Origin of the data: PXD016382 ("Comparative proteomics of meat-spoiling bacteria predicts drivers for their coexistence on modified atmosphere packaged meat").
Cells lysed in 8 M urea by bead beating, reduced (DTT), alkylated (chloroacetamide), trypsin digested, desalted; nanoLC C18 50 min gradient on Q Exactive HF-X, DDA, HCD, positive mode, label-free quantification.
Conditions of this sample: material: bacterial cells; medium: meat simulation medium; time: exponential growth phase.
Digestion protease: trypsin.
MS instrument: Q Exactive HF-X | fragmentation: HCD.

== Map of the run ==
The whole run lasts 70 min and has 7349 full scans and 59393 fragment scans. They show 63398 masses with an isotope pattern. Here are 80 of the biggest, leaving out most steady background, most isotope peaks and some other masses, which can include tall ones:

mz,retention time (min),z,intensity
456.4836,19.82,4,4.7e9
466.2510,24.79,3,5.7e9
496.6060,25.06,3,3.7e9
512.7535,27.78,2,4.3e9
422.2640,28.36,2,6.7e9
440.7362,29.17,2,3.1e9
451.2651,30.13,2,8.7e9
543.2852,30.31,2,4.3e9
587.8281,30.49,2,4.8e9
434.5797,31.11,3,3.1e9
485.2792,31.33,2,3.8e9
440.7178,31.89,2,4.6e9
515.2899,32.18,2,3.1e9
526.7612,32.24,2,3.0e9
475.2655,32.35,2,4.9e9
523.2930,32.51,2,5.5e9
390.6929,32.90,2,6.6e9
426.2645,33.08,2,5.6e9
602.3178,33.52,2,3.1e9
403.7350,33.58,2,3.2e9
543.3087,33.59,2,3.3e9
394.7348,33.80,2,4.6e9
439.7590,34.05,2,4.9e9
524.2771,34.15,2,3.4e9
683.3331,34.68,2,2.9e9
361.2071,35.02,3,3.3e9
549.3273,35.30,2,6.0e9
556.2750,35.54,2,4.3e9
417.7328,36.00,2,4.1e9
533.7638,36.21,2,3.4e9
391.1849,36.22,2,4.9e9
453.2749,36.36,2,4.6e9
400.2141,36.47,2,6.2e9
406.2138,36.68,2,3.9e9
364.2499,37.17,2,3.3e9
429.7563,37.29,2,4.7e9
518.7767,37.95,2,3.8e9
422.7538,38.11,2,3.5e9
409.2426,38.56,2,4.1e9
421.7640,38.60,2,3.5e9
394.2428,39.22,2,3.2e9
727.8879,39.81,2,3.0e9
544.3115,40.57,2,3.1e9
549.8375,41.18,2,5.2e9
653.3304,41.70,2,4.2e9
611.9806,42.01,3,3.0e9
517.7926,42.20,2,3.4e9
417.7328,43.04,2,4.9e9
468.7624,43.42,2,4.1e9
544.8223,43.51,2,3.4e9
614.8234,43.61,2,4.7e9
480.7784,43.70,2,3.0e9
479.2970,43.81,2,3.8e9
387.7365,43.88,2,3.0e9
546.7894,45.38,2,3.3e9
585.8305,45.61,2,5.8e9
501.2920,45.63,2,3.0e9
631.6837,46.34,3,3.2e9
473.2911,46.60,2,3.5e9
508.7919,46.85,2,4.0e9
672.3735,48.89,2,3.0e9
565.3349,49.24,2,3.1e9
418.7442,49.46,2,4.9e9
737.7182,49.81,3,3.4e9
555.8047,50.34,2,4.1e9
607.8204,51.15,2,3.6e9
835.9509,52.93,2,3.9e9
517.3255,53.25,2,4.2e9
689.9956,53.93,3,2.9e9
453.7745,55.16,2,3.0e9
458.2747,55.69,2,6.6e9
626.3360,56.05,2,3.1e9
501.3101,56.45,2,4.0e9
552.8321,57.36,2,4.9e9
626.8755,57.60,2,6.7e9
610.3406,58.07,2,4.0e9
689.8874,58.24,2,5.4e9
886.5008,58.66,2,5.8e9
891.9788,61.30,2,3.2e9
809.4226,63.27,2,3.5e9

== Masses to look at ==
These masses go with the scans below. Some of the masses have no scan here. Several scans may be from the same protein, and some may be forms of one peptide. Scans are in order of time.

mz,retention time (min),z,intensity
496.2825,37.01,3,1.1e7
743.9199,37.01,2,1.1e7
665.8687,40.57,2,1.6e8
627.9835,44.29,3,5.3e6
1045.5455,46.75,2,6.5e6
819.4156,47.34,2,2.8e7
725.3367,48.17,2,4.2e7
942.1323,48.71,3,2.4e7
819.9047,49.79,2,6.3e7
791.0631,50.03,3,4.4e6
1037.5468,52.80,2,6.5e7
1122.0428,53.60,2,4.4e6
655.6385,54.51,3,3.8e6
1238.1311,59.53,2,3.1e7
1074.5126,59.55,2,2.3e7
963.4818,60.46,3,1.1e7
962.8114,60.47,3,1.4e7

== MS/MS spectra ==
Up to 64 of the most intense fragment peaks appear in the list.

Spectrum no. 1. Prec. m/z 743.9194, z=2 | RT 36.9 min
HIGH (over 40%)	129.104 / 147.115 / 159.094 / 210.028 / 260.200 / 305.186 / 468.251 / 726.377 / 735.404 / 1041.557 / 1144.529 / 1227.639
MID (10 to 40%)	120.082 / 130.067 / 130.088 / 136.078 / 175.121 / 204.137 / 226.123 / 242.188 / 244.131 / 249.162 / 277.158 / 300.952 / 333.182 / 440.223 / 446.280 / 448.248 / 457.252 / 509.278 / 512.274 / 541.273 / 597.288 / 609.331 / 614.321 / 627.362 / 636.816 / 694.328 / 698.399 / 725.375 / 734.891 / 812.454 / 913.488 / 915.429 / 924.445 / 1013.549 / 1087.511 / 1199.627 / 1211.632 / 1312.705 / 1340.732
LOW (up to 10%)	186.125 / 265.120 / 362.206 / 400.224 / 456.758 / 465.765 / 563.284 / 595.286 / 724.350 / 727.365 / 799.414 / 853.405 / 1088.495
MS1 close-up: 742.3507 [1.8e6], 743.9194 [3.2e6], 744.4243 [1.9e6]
Hits:
#1 RITQQANTQWLK: secure
Source protein: dextransucrase (KIJ07_01180, A0ABS7V231)
Peak assignments:
- y1, 147.115
- y2, 260.200
- y3, 446.280
- y10^2, 609.331
- b5, 627.362
- b6, 698.399
- b7, 812.454
- b8, 913.488
- b8^2, 457.252
- b9, 1041.557
- b10, 1227.639
- b10^2, 614.321
- b11, 1340.732
- y1-H2O, 129.104
- y1-NH3, 130.088
- y2-H2O, 242.188
- y10-H2O, 1199.627
- y11-H2O, 1312.705
- b8-H2O^2, 448.248
- b9-H2O^2, 512.274
- precursor-NH3^2, 735.404
- immonium W, 159.094

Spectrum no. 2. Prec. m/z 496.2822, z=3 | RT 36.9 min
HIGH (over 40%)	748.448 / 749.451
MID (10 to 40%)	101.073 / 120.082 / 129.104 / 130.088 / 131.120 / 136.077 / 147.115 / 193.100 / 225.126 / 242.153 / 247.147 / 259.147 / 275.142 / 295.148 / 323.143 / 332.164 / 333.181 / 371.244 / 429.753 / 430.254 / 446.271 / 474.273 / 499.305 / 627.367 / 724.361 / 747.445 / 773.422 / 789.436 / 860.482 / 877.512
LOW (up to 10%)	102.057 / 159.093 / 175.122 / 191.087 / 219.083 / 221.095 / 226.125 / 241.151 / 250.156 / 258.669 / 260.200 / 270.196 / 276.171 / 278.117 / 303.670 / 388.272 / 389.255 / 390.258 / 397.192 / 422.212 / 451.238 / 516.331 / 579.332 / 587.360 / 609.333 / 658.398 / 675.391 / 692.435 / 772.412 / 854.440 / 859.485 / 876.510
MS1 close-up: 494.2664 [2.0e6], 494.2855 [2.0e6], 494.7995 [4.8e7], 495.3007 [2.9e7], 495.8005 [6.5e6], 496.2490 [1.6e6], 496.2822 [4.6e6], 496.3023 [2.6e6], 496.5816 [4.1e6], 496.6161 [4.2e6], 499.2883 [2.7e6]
The same neutral mass as scan 1, in a different charge state and at about the same time. Recurring here: scan 1's b5, y1 and y2.
Hits:
#1 RITQQANTQWLK: secure
Source protein: dextransucrase (KIJ07_01180, A0ABS7V231)
Peak assignments:
- y1, 147.115
- y2, 260.200
- y5, 675.391
- y6, 789.436
- y7, 860.482
- b2, 270.196
- b3, 371.244
- b4, 499.305
- b4^2, 250.156
- b5, 627.367
- y1-H2O, 129.104
- y1-NH3, 130.088
- y6-NH3, 772.412
- b4-H2O^2, 241.151
- immonium Q, 101.073
- immonium W, 159.093
Looks chimeric with: M[Oxidation]ADAIIEGR/2 at m/z 496.26, with y1 175.122, b2 219.083, y4 474.273, y5 587.360, y6 658.398, y7 773.422

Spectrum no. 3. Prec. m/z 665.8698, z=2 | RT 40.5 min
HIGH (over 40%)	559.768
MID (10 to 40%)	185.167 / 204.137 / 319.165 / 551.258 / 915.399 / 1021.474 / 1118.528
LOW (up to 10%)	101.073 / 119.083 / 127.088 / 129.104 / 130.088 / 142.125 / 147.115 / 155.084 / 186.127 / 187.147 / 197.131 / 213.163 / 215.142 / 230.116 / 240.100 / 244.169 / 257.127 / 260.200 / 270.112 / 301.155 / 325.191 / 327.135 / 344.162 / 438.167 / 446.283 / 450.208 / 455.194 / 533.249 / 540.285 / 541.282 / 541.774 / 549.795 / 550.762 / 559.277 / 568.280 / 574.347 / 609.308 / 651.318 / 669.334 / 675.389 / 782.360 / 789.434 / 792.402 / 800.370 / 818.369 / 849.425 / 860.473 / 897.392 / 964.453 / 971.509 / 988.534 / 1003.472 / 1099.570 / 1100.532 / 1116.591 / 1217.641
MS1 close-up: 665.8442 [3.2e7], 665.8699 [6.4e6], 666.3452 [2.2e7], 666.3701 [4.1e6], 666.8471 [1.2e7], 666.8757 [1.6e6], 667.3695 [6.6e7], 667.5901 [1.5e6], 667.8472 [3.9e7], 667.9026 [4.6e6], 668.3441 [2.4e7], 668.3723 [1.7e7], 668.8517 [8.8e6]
Relative to scan 1, the neutral mass is about 156.10 Da lighter. Recurring here: that scan's y1, y2 and y3.
Hits:
#1 ITQQANTQWLK: secure
Source protein: dextransucrase (KIJ07_01180, A0ABS7V231)
Peak assignments:
- y1, 147.115
- y2, 260.200
- y3, 446.283
- y4, 574.347
- y5, 675.389
- y6, 789.434
- y7, 860.473
- y8, 988.534
- y9, 1116.591
- y10, 1217.641
- b2, 215.142
- y1-H2O, 129.104
- y1-NH3, 130.088
- y8-NH3, 971.509
- y9-NH3, 1099.570
- y9-H2O^2, 549.795
- b2-H2O, 197.131
- b3-H2O, 325.191
- a2, 187.147
- immonium Q, 101.073

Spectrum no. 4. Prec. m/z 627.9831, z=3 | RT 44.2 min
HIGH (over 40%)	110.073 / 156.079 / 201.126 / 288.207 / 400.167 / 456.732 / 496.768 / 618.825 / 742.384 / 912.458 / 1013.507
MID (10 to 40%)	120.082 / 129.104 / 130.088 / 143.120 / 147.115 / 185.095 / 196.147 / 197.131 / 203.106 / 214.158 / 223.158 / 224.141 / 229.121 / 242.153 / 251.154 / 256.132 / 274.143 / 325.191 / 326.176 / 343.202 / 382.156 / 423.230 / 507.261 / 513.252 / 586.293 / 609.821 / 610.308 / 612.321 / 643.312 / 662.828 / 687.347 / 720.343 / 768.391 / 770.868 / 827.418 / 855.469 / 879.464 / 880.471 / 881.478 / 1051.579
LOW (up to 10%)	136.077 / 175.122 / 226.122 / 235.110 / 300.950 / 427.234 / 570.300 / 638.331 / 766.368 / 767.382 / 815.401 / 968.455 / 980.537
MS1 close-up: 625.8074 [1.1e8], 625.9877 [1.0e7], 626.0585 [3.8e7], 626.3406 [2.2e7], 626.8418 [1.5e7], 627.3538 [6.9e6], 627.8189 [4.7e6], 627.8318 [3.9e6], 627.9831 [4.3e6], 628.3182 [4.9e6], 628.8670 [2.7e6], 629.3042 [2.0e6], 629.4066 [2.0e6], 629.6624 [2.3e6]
Hits:
#1 DILTN[Deamidated]GTTWTASTEKDK: probable
Source protein: dextransucrase (KIJ07_01180, A0ABS7V231)
Peak assignments:
- y1, 147.115
- y12^2, 662.828
- y13^2, 720.343
- y14^2, 770.868
- y15^2, 827.418
- b2, 229.121
- y1-H2O, 129.104
- y1-NH3, 130.088
- a2, 201.126

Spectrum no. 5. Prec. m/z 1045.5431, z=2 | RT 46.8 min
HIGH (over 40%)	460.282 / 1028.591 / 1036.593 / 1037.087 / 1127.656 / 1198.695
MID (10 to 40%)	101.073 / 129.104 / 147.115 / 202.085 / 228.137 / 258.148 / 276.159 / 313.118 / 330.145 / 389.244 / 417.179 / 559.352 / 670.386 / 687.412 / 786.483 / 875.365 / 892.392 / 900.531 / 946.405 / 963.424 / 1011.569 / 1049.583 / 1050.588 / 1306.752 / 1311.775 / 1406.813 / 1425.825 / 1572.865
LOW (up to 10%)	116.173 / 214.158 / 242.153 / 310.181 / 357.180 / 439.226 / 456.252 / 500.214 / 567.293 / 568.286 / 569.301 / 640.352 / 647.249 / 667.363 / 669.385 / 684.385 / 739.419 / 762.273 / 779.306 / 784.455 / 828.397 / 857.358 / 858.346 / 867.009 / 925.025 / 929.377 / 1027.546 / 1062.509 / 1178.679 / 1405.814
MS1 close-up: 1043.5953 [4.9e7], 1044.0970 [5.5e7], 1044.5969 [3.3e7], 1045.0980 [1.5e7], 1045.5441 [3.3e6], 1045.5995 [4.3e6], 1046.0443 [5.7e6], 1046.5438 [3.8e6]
Hits:
#1 SNQSTM[Oxidation]NLAVQNVQVAIEK: secure
Source protein: dextransucrase (KIJ07_01180, A0ABS7V231)
Peak assignments:
- y1, 147.115
- y2, 276.159
- y3, 389.244
- y4, 460.282
- y5, 559.352
- y6, 687.412
- y7, 786.483
- y8, 900.531
- y9, 1028.591
- y10, 1127.656
- y11, 1198.695
- y12, 1311.775
- y13, 1425.825
- y14, 1572.865
- b2, 202.085
- b3, 330.145
- b4, 417.179
- b7, 779.306
- b8, 892.392
- b9, 963.424
- b10, 1062.509
- y1-H2O, 129.104
- y2-H2O, 258.148
- y6-NH3, 670.386
- y9-NH3, 1011.569
- b3-NH3, 313.118
- b5-H2O, 500.214
- b6-H2O, 647.249
- b8-CH4SO, 828.397
- b8-NH3, 875.365
- b9-NH3, 946.405
- internal NL, 228.137
- immonium Q, 101.073

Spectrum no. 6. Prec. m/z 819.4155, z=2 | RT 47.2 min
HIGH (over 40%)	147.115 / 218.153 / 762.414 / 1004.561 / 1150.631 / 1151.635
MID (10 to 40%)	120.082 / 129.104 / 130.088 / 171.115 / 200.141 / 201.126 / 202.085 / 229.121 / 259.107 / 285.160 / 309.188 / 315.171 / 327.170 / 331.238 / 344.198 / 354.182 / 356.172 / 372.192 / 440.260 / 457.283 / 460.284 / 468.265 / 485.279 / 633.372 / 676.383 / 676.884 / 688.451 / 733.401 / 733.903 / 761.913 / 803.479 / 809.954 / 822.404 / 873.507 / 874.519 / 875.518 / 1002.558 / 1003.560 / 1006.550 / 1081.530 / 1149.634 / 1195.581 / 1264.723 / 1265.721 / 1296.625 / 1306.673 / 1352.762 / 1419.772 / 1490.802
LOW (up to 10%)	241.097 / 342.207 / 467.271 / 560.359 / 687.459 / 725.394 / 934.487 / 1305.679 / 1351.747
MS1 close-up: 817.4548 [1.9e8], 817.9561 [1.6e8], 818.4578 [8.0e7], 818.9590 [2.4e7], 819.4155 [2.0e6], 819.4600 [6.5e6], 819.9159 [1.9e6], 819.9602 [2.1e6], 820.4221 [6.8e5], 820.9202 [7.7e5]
Hits:
#1 DILTNGTTWTASTEK: probable
Source protein: dextransucrase (KIJ07_01180, A0ABS7V231)
Peak assignments:
- y1, 147.115
- y7, 822.404
- y10, 1081.530
- y11, 1195.581
- y12, 1296.625
- b2, 229.121
- b3, 342.207
- y1-H2O, 129.104
- y1-NH3, 130.088
- a2, 201.126

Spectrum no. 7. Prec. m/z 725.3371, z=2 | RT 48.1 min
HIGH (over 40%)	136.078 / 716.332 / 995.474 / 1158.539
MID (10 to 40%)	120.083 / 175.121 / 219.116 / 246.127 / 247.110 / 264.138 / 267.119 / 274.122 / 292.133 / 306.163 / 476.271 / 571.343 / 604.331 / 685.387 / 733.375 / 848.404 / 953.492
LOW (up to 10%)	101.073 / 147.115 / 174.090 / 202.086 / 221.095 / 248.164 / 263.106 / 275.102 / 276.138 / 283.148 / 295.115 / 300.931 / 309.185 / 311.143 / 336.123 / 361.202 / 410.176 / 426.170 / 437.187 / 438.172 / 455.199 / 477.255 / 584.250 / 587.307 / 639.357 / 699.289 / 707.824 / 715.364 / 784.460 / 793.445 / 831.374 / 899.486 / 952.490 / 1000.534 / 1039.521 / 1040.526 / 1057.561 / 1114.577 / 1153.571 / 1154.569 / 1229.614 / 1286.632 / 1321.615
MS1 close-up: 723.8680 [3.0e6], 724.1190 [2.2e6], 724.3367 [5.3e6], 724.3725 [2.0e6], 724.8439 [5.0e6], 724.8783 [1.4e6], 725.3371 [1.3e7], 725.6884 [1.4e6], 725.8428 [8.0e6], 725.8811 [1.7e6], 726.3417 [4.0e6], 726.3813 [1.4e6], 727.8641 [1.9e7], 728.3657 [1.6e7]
Hits:
#1 QYYFDEQGLMR: secure
Source protein: dextransucrase (KIJ07_01180, A0ABS7V231)
Peak assignments:
- y1, 175.121
- y2, 306.163
- y4, 476.271
- y5, 604.331
- y6, 733.375
- y7, 848.404
- y8, 995.474
- y9, 1158.539
- y10, 1321.615
- b2, 292.133
- b3, 455.199
- y5-NH3, 587.307
- y6-H2O, 715.364
- y7-NH3, 831.374
- b2-H2O, 274.122
- b3-H2O, 437.187
- b3-NH3, 438.172
- b5-H2O, 699.289
- a1, 101.073
- a2, 264.138
- precursor-H2O^2, 716.332
- internal FD, 263.106
- internal YF-CO, 283.148
- internal YF, 311.143
- internal YFD, 426.170
- immonium F, 120.083
- immonium Y, 136.078
Looks chimeric with: YMNSPESPFFTK/2 at m/z 724.34, with y1 147.115, y2 248.164, b2 295.115, y5 639.357, y8 952.490, y9 1039.521, y10 1153.571

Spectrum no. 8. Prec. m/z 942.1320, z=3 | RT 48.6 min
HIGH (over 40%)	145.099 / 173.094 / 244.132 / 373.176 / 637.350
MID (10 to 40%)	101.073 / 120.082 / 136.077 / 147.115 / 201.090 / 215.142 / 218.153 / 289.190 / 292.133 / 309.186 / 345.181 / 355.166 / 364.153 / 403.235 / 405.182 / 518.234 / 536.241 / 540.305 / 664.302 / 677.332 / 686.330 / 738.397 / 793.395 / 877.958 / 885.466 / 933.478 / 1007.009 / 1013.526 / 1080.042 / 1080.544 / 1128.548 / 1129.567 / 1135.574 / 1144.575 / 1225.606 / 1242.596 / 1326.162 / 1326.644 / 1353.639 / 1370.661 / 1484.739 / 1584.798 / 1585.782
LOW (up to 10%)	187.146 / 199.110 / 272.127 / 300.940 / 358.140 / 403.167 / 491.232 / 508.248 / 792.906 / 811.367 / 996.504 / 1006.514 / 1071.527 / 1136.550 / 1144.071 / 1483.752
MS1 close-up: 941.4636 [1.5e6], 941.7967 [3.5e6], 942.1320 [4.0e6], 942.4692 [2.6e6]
Hits:
#1 TAAEYQFEQGLTIQNDQFTPHNAAK via the M+2 peak: secure
Source protein: dextransucrase (KIJ07_01180, A0ABS7V231)
Peak assignments:
- y1, 147.115
- y2, 218.153
- y3, 289.190
- y3^2, 145.099
- y4, 403.235
- y6, 637.350
- y7, 738.397
- y8, 885.466
- y9, 1013.526
- y10, 1128.548
- y11, 1242.596
- y12, 1370.661
- y13, 1483.752
- y14, 1584.798
- y14^2, 792.906
- y16^2, 877.958
- y18^2, 1006.514
- y19^2, 1080.042
- y20^2, 1144.071
- y21^2, 1225.606
- b2, 173.094
- b3, 244.132
- b4, 373.176
- b5, 536.241
- b6, 664.302
- b7, 811.367
- y9-NH3, 996.504
- y12-NH3, 1353.639
- y17-NH3^2, 933.478
- y19-NH3^2, 1071.527
- b4-H2O, 355.166
- b5-H2O, 518.234
- a4, 345.181
- a5, 508.248
- internal LT-CO, 187.146
- internal TP, 199.110
- internal AE, 201.090
- internal LT, 215.142
- internal AAE, 272.127
- internal YQ, 292.133
- internal QND, 358.140
- internal AEY, 364.153
- internal QFE, 405.182
- immonium Q, 101.073
- immonium F, 120.082
- immonium Y, 136.077
- y18^2 iso1, 1007.009
- y19^2 iso1, 1080.544
- y20^2 iso1, 1144.575

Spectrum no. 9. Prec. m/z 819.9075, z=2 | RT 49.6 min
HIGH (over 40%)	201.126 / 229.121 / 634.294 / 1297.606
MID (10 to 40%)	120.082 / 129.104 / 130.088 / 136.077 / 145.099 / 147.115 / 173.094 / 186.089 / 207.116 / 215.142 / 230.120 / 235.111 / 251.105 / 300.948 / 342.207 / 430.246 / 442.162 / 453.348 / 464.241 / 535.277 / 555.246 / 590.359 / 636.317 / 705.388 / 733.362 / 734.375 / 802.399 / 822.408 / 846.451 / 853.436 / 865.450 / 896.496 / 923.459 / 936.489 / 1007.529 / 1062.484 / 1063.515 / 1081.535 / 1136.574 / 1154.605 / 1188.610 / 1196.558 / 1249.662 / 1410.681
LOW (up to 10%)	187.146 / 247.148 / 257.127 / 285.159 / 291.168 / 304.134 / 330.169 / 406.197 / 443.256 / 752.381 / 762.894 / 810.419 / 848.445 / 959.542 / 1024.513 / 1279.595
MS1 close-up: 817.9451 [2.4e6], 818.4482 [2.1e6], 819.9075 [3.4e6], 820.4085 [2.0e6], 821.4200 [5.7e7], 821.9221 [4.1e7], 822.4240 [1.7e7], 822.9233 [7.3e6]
Relative to scan 6, this peptide measures about 0.98 Da heavier. Recurring here: that scan's b2, b3, y1, y7 and y10. Shifted by that mass: scan 6's y11 to 1196.558, y12 to 1297.606.
Hits:
#1 DILTN[Deamidated]GTTWTASTEK: secure
Source protein: dextransucrase (KIJ07_01180, A0ABS7V231)
Peak assignments:
- y1, 147.115
- y4, 464.241
- y5, 535.277
- y7, 822.408
- y8, 923.459
- y9, 1024.513
- y10, 1081.535
- y11, 1196.558
- y12, 1297.606
- y13, 1410.681
- b2, 229.121
- b3, 342.207
- b4, 443.256
- y1-H2O, 129.104
- y1-NH3, 130.088
- y10-H2O, 1063.515
- y12-H2O, 1279.595
- a2, 201.126
- internal TA-CO, 145.099
- internal TA, 173.094
- internal LT-CO, 187.146
- internal LT, 215.142
- internal LTN[Deamidated], 330.169

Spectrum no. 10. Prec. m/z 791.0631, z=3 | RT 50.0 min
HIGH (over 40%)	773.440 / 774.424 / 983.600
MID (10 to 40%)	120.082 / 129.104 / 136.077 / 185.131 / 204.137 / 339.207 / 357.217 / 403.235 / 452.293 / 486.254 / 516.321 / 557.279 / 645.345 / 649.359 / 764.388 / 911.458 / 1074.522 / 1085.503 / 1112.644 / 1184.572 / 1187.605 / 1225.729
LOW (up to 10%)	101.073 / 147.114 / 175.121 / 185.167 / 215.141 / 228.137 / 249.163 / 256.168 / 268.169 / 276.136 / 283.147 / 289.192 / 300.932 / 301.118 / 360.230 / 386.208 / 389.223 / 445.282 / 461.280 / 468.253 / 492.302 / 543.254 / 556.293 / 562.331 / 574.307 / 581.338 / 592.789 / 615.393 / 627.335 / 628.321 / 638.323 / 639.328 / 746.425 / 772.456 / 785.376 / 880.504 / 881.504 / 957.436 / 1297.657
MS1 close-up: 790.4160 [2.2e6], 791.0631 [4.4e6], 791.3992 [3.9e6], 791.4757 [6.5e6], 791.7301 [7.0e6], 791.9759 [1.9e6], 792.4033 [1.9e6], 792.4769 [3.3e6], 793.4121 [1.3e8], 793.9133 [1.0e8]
Hits:
#1 KSYTGTFN[Deamidated]GQVIYFDSTTGVGK: probable
Source protein: dextransucrase (KIJ07_01180, A0ABS7V231)
Peak assignments:
- y1, 147.114
- y2, 204.137
- y4, 360.230
- y5, 461.280
- y6, 562.331
- y7, 649.359
- y8, 764.388
- y9, 911.458
- y10, 1074.522
- y11, 1187.605
- b6, 638.323
- b9, 957.436
- b10, 1085.503
- b10^2, 543.254
- b11, 1184.572
- b11^2, 592.789
- b12, 1297.657
- y1-H2O, 129.104
- internal N[Deamidated]GQ, 301.118
- immonium Q, 101.073
- immonium F, 120.082
- immonium Y, 136.077

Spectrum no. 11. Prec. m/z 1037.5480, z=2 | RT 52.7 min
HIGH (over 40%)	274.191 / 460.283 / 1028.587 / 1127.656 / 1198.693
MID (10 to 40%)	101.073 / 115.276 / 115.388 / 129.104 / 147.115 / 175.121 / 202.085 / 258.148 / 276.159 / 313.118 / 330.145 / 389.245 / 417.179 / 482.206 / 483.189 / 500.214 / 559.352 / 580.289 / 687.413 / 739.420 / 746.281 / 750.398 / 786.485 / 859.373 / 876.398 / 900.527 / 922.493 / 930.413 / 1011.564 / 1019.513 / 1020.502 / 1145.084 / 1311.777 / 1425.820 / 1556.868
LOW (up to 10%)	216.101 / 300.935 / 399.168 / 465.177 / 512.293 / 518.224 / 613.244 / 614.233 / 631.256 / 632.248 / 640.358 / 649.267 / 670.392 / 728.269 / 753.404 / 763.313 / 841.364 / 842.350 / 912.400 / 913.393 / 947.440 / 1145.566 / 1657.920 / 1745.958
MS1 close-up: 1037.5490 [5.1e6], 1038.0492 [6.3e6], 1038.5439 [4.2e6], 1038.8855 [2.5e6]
Compared with scan 5, this peptide measures about 15.99 Da lighter. The peaks in common include that scan's y6, y7, y8, y9, y10, y11, y12 and y13. Moved by the same mass: scan 5's b7 to 763.313, b8 to 876.398, b9 to 947.440, y14 to 1556.868.
Hits:
#1 SNQSTMNLAVQNVQVAIEK: secure
Source protein: dextransucrase (KIJ07_01180, A0ABS7V231)
Peak assignments:
- y1, 147.115
- y2, 276.159
- y3, 389.245
- y4, 460.283
- y5, 559.352
- y6, 687.413
- y7, 786.485
- y8, 900.527
- y9, 1028.587
- y10, 1127.656
- y11, 1198.693
- y12, 1311.777
- y13, 1425.820
- y14, 1556.868
- y15, 1657.920
- b2, 202.085
- b3, 330.145
- b4, 417.179
- b5, 518.224
- b6, 649.267
- b7, 763.313
- b8, 876.398
- b9, 947.440
- y1-H2O, 129.104
- y2-H2O, 258.148
- y6-NH3, 670.392
- y9-NH3, 1011.564
- b3-NH3, 313.118
- b4-H2O, 399.168
- b5-H2O, 500.214
- b6-H2O, 631.256
- b6-NH3, 632.248
- b7-NH3, 746.281
- b8-NH3, 859.373
- b9-NH3, 930.413
- internal QS, 216.101
- immonium Q, 101.073

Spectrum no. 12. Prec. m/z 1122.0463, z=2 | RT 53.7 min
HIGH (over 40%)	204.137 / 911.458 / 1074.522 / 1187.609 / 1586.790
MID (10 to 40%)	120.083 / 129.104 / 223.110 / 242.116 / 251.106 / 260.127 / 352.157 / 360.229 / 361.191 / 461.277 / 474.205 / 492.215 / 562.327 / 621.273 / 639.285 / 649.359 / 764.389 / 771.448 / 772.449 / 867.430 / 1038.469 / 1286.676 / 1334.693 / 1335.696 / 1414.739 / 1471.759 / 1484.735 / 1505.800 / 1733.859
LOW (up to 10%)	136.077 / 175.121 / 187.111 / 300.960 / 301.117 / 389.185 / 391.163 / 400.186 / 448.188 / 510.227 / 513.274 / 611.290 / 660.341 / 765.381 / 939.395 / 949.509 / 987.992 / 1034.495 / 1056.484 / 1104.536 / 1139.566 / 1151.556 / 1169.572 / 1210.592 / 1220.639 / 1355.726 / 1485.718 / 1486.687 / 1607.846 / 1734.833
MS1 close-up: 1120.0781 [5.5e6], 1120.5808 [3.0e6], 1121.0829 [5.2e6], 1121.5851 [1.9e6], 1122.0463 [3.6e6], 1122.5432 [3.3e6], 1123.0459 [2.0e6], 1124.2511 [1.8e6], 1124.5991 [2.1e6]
Relative to scan 10, the neutral mass is about 128.09 Da lighter. Recurring here: that scan's y4, y5, y6, y7, y8, y9, y10 and y11. Moved by the same mass: scan 10's b6 to 510.227 (b5 here), b11 to 1056.484 (b10 here), b12 to 1169.572 (b11 here).
Hits:
#1 SYTGTFN[Deamidated]GQVIYFDSTTGVGK: secure
Source protein: dextransucrase (KIJ07_01180, A0ABS7V231)
Peak assignments:
- y2, 204.137
- y4, 360.229
- y5, 461.277
- y6, 562.327
- y7, 649.359
- y8, 764.389
- y9, 911.458
- y10, 1074.522
- y11, 1187.609
- y12, 1286.676
- y13, 1414.739
- y14, 1471.759
- y15, 1586.790
- y16, 1733.859
- y16^2, 867.430
- b2, 251.106
- b3, 352.157
- b5, 510.227
- b10, 1056.484
- b11, 1169.572
- y1-H2O, 129.104
- y2-NH3, 187.111
- y19-H2O^2, 987.992
- b4-H2O, 391.163
- b5-H2O, 492.215
- b6-H2O, 639.285
- b9-H2O, 939.395
- b10-H2O, 1038.469
- b11-H2O, 1151.556
- a2, 223.110
- internal TGT-H2O, 242.116
- internal TGT, 260.127
- internal N[Deamidated]GQ, 301.117
- internal N[Deamidated]GQV, 400.186
- internal FN[Deamidated]GQ, 448.188
- immonium F, 120.083
- immonium Y, 136.077

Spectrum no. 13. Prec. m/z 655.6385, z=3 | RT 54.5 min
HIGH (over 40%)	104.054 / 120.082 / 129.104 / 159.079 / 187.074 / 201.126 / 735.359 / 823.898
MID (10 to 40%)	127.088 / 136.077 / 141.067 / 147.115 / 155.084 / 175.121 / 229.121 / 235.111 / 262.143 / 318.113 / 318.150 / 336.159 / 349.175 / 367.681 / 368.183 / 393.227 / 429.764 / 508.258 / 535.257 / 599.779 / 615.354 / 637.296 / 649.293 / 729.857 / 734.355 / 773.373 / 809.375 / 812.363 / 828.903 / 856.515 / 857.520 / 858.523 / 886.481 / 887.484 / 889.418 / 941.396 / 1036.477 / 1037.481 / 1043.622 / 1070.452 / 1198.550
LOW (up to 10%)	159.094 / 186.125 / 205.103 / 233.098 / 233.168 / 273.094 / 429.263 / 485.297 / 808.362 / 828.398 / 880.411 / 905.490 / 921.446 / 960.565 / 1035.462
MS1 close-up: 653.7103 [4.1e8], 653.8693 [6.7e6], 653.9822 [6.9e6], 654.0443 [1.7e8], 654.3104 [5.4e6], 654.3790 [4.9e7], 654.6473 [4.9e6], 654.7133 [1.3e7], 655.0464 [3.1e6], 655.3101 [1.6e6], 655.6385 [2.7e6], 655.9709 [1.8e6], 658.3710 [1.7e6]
Hits:
#1 DAMTSFIKEEYNWSDK via the M+1 peak: secure
Source protein: dextransucrase (KIJ07_01180, A0ABS7V231)
Peak assignments:
- y1, 147.115
- y2, 262.143
- y3, 349.175
- y4, 535.257
- y5, 649.293
- y6, 812.363
- y8, 1070.452
- y9, 1198.550
- y9^2, 599.779
- y11^2, 729.857
- y12^2, 773.373
- y13^2, 823.898
- y14^2, 889.418
- b2, 187.074
- b3, 318.113
- b13^2, 808.362
- y1-H2O, 129.104
- y14-H2O^2, 880.411
- a2, 159.079
- internal MT-CO, 205.103
- internal MT, 233.098
- internal SF, 235.111
- internal TSF-H2O, 318.150
- internal TSF, 336.159
- immonium M, 104.054
- immonium F, 120.082
- immonium Y, 136.077
- immonium W, 159.094

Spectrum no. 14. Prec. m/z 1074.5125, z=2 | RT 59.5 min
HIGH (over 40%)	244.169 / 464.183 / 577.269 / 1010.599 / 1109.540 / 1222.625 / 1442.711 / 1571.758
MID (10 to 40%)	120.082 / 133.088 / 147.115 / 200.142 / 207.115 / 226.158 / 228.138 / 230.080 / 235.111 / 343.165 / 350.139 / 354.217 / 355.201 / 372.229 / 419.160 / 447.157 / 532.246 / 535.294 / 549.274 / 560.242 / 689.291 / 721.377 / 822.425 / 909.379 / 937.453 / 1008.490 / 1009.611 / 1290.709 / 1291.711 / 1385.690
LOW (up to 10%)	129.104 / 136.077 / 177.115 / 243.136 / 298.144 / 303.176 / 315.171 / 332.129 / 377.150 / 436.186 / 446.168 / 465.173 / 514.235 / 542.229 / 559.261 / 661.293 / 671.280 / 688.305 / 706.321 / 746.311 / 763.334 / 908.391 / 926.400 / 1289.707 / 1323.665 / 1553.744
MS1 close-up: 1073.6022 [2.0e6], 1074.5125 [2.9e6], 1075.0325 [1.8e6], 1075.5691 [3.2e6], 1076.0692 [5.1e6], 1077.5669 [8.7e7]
Hits:
#1 SFDNIEGYLTADTWYQPK: secure
Source protein: dextransucrase (KIJ07_01180, A0ABS7V231)
Peak assignments:
- y1, 147.115
- y2, 244.169
- y3, 372.229
- y4, 535.294
- y5, 721.377
- y6, 822.425
- y7, 937.453
- y8, 1008.490
- y9, 1109.540
- y10, 1222.625
- y11, 1385.690
- y12, 1442.711
- y13, 1571.758
- b2, 235.111
- b3, 350.139
- b4, 464.183
- b5, 577.269
- b7, 763.334
- b8, 926.400
- y1-H2O, 129.104
- y2-H2O, 226.158
- y3-H2O, 354.217
- y3-NH3, 355.201
- y13-H2O, 1553.744
- b3-H2O, 332.129
- b4-H2O, 446.168
- b4-NH3, 447.157
- b5-H2O, 559.261
- b5-NH3, 560.242
- b6-H2O, 688.305
- b6-NH3, 689.291
- b7-NH3, 746.311
- b8-H2O, 908.391
- b8-NH3, 909.379
- a2, 207.115
- a4, 436.186
- a5, 549.274
- internal NI-CO, 200.142
- internal NI, 228.138
- internal DN, 230.080
- internal IE, 243.136
- internal DNI, 343.165
- internal FDN, 377.150
- immonium F, 120.082
- immonium Y, 136.077

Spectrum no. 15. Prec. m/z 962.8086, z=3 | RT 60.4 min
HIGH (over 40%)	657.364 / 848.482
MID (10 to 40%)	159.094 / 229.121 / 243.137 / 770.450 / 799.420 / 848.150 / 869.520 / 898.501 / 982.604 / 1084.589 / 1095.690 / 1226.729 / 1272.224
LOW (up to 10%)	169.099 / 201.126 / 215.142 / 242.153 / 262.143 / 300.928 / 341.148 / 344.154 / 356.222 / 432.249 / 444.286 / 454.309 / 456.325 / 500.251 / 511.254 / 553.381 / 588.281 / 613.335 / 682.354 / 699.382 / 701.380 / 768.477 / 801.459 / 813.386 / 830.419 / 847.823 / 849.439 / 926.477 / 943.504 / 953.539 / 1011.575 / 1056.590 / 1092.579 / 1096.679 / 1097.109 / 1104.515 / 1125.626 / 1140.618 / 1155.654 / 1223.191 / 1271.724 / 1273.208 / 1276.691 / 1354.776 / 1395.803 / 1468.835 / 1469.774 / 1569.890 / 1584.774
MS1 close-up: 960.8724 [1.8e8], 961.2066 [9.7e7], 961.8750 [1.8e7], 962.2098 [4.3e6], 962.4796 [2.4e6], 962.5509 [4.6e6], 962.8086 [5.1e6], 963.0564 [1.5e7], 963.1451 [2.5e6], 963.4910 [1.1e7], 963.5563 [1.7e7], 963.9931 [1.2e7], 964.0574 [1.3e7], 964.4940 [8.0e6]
Hits:
#1 RPLLMTWWPDQQTQADYLNYMSK via the M+1 peak: uncertain
Source protein: dextransucrase (KIJ07_01180, A0ABS7V231), if the peptide is right
Peak assignments:
- y9, 1104.515
- b7, 898.501
- b8, 1084.589
- immonium W, 159.094

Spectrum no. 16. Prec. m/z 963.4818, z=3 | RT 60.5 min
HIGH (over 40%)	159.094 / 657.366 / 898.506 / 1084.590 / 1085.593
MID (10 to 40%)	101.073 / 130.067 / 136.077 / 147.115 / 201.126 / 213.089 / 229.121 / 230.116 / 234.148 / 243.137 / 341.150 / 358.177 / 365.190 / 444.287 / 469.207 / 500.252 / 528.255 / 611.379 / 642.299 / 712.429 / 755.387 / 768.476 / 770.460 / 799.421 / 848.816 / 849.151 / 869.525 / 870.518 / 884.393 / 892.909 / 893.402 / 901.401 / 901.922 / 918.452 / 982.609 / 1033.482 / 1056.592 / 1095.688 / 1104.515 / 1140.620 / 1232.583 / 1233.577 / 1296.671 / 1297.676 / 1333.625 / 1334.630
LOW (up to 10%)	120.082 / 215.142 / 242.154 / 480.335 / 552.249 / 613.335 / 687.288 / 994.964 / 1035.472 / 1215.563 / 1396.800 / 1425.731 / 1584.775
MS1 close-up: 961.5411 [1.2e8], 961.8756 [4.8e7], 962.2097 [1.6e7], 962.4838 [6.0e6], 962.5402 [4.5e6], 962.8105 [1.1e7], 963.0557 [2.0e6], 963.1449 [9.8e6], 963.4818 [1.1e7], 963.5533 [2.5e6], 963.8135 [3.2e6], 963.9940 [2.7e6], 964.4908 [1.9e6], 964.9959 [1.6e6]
Hits:
#1 RPLLMTWWPDQQTQADYLNYMSK via the M+3 peak: favoured
#2 RPLLMTWWPDQ[Deamidated]QTQADYLNYMSK via the M+2 peak: outside chance
A deamidated peptide is hard to tell from a heavier isotope of the unmodified one.
Source protein: dextransucrase (KIJ07_01180, A0ABS7V231)
Peak assignments for the leading candidate:
- y1, 147.115
- y2, 234.148
- y3, 365.190
- y4, 528.255
- y5, 642.299
- y6, 755.387
- y7, 918.452
- y8, 1033.482
- y9, 1104.515
- y10, 1232.583
- y11, 1333.625
- b4, 480.335
- b5, 611.379
- b6, 712.429
- b7, 898.506
- b8, 1084.590
- b10, 1296.671
- y10-NH3, 1215.563
- y15-NH3^2, 892.909
- a7, 870.518
- a8, 1056.592
- internal PD, 213.089
- internal QT, 230.116
- internal PDQ, 341.150
- internal QQT, 358.177
- internal PDQQ, 469.207
- immonium Q, 101.073
- immonium Y, 136.077
- immonium W, 159.094
- b8 iso1, 1085.593
- y10 iso1, 1233.577
- b10 iso1, 1297.676
- y11 iso1, 1334.630

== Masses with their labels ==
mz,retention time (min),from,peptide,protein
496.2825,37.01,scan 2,RITQQANTQWLK,dextransucrase (A0ABS7V231)
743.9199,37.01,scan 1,RITQQANTQWLK,dextransucrase (A0ABS7V231)
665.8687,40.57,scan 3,ITQQANTQWLK,dextransucrase (A0ABS7V231)
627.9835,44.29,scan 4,DILTN[Deamidated]GTTWTASTEKDK,dextransucrase (A0ABS7V231)
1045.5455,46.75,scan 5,SNQSTM[Oxidation]NLAVQNVQVAIEK,dextransucrase (A0ABS7V231)
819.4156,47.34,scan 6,DILTNGTTWTASTEK,dextransucrase (A0ABS7V231)
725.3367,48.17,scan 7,QYYFDEQGLMR,dextransucrase (A0ABS7V231)
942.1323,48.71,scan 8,TAAEYQFEQGLTIQNDQFTPHNAAK via the M+2 peak,dextransucrase (A0ABS7V231)
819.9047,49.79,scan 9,DILTN[Deamidated]GTTWTASTEK,dextransucrase (A0ABS7V231)
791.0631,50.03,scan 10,KSYTGTFN[Deamidated]GQVIYFDSTTGVGK,dextransucrase (A0ABS7V231)
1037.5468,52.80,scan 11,SNQSTMNLAVQNVQVAIEK,dextransucrase (A0ABS7V231)
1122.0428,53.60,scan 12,SYTGTFN[Deamidated]GQVIYFDSTTGVGK,dextransucrase (A0ABS7V231)
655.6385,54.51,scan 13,DAMTSFIKEEYNWSDK via the M+1 peak,dextransucrase (A0ABS7V231)
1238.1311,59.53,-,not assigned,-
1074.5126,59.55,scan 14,SFDNIEGYLTADTWYQPK,dextransucrase (A0ABS7V231)
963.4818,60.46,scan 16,RPLLMTWWPDQQTQADYLNYMSK via the M+3 peak (uncertain),dextransucrase (A0ABS7V231)
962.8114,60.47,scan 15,RPLLMTWWPDQQTQADYLNYMSK via the M+1 peak (uncertain),"dextransucrase (A0ABS7V231), if the peptide is right"

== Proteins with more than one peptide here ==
- Scans 1, 2, 3, 4, 5, 6, 7, 8, 9, 10, 11, 12, 13, 14 and 16: 12 peptides of dextransucrase (KIJ07_01180, A0ABS7V231). These scans cover residues 244-301, 307-364 and 378-424 of its 1870 residues. Scan 15 may belong here too.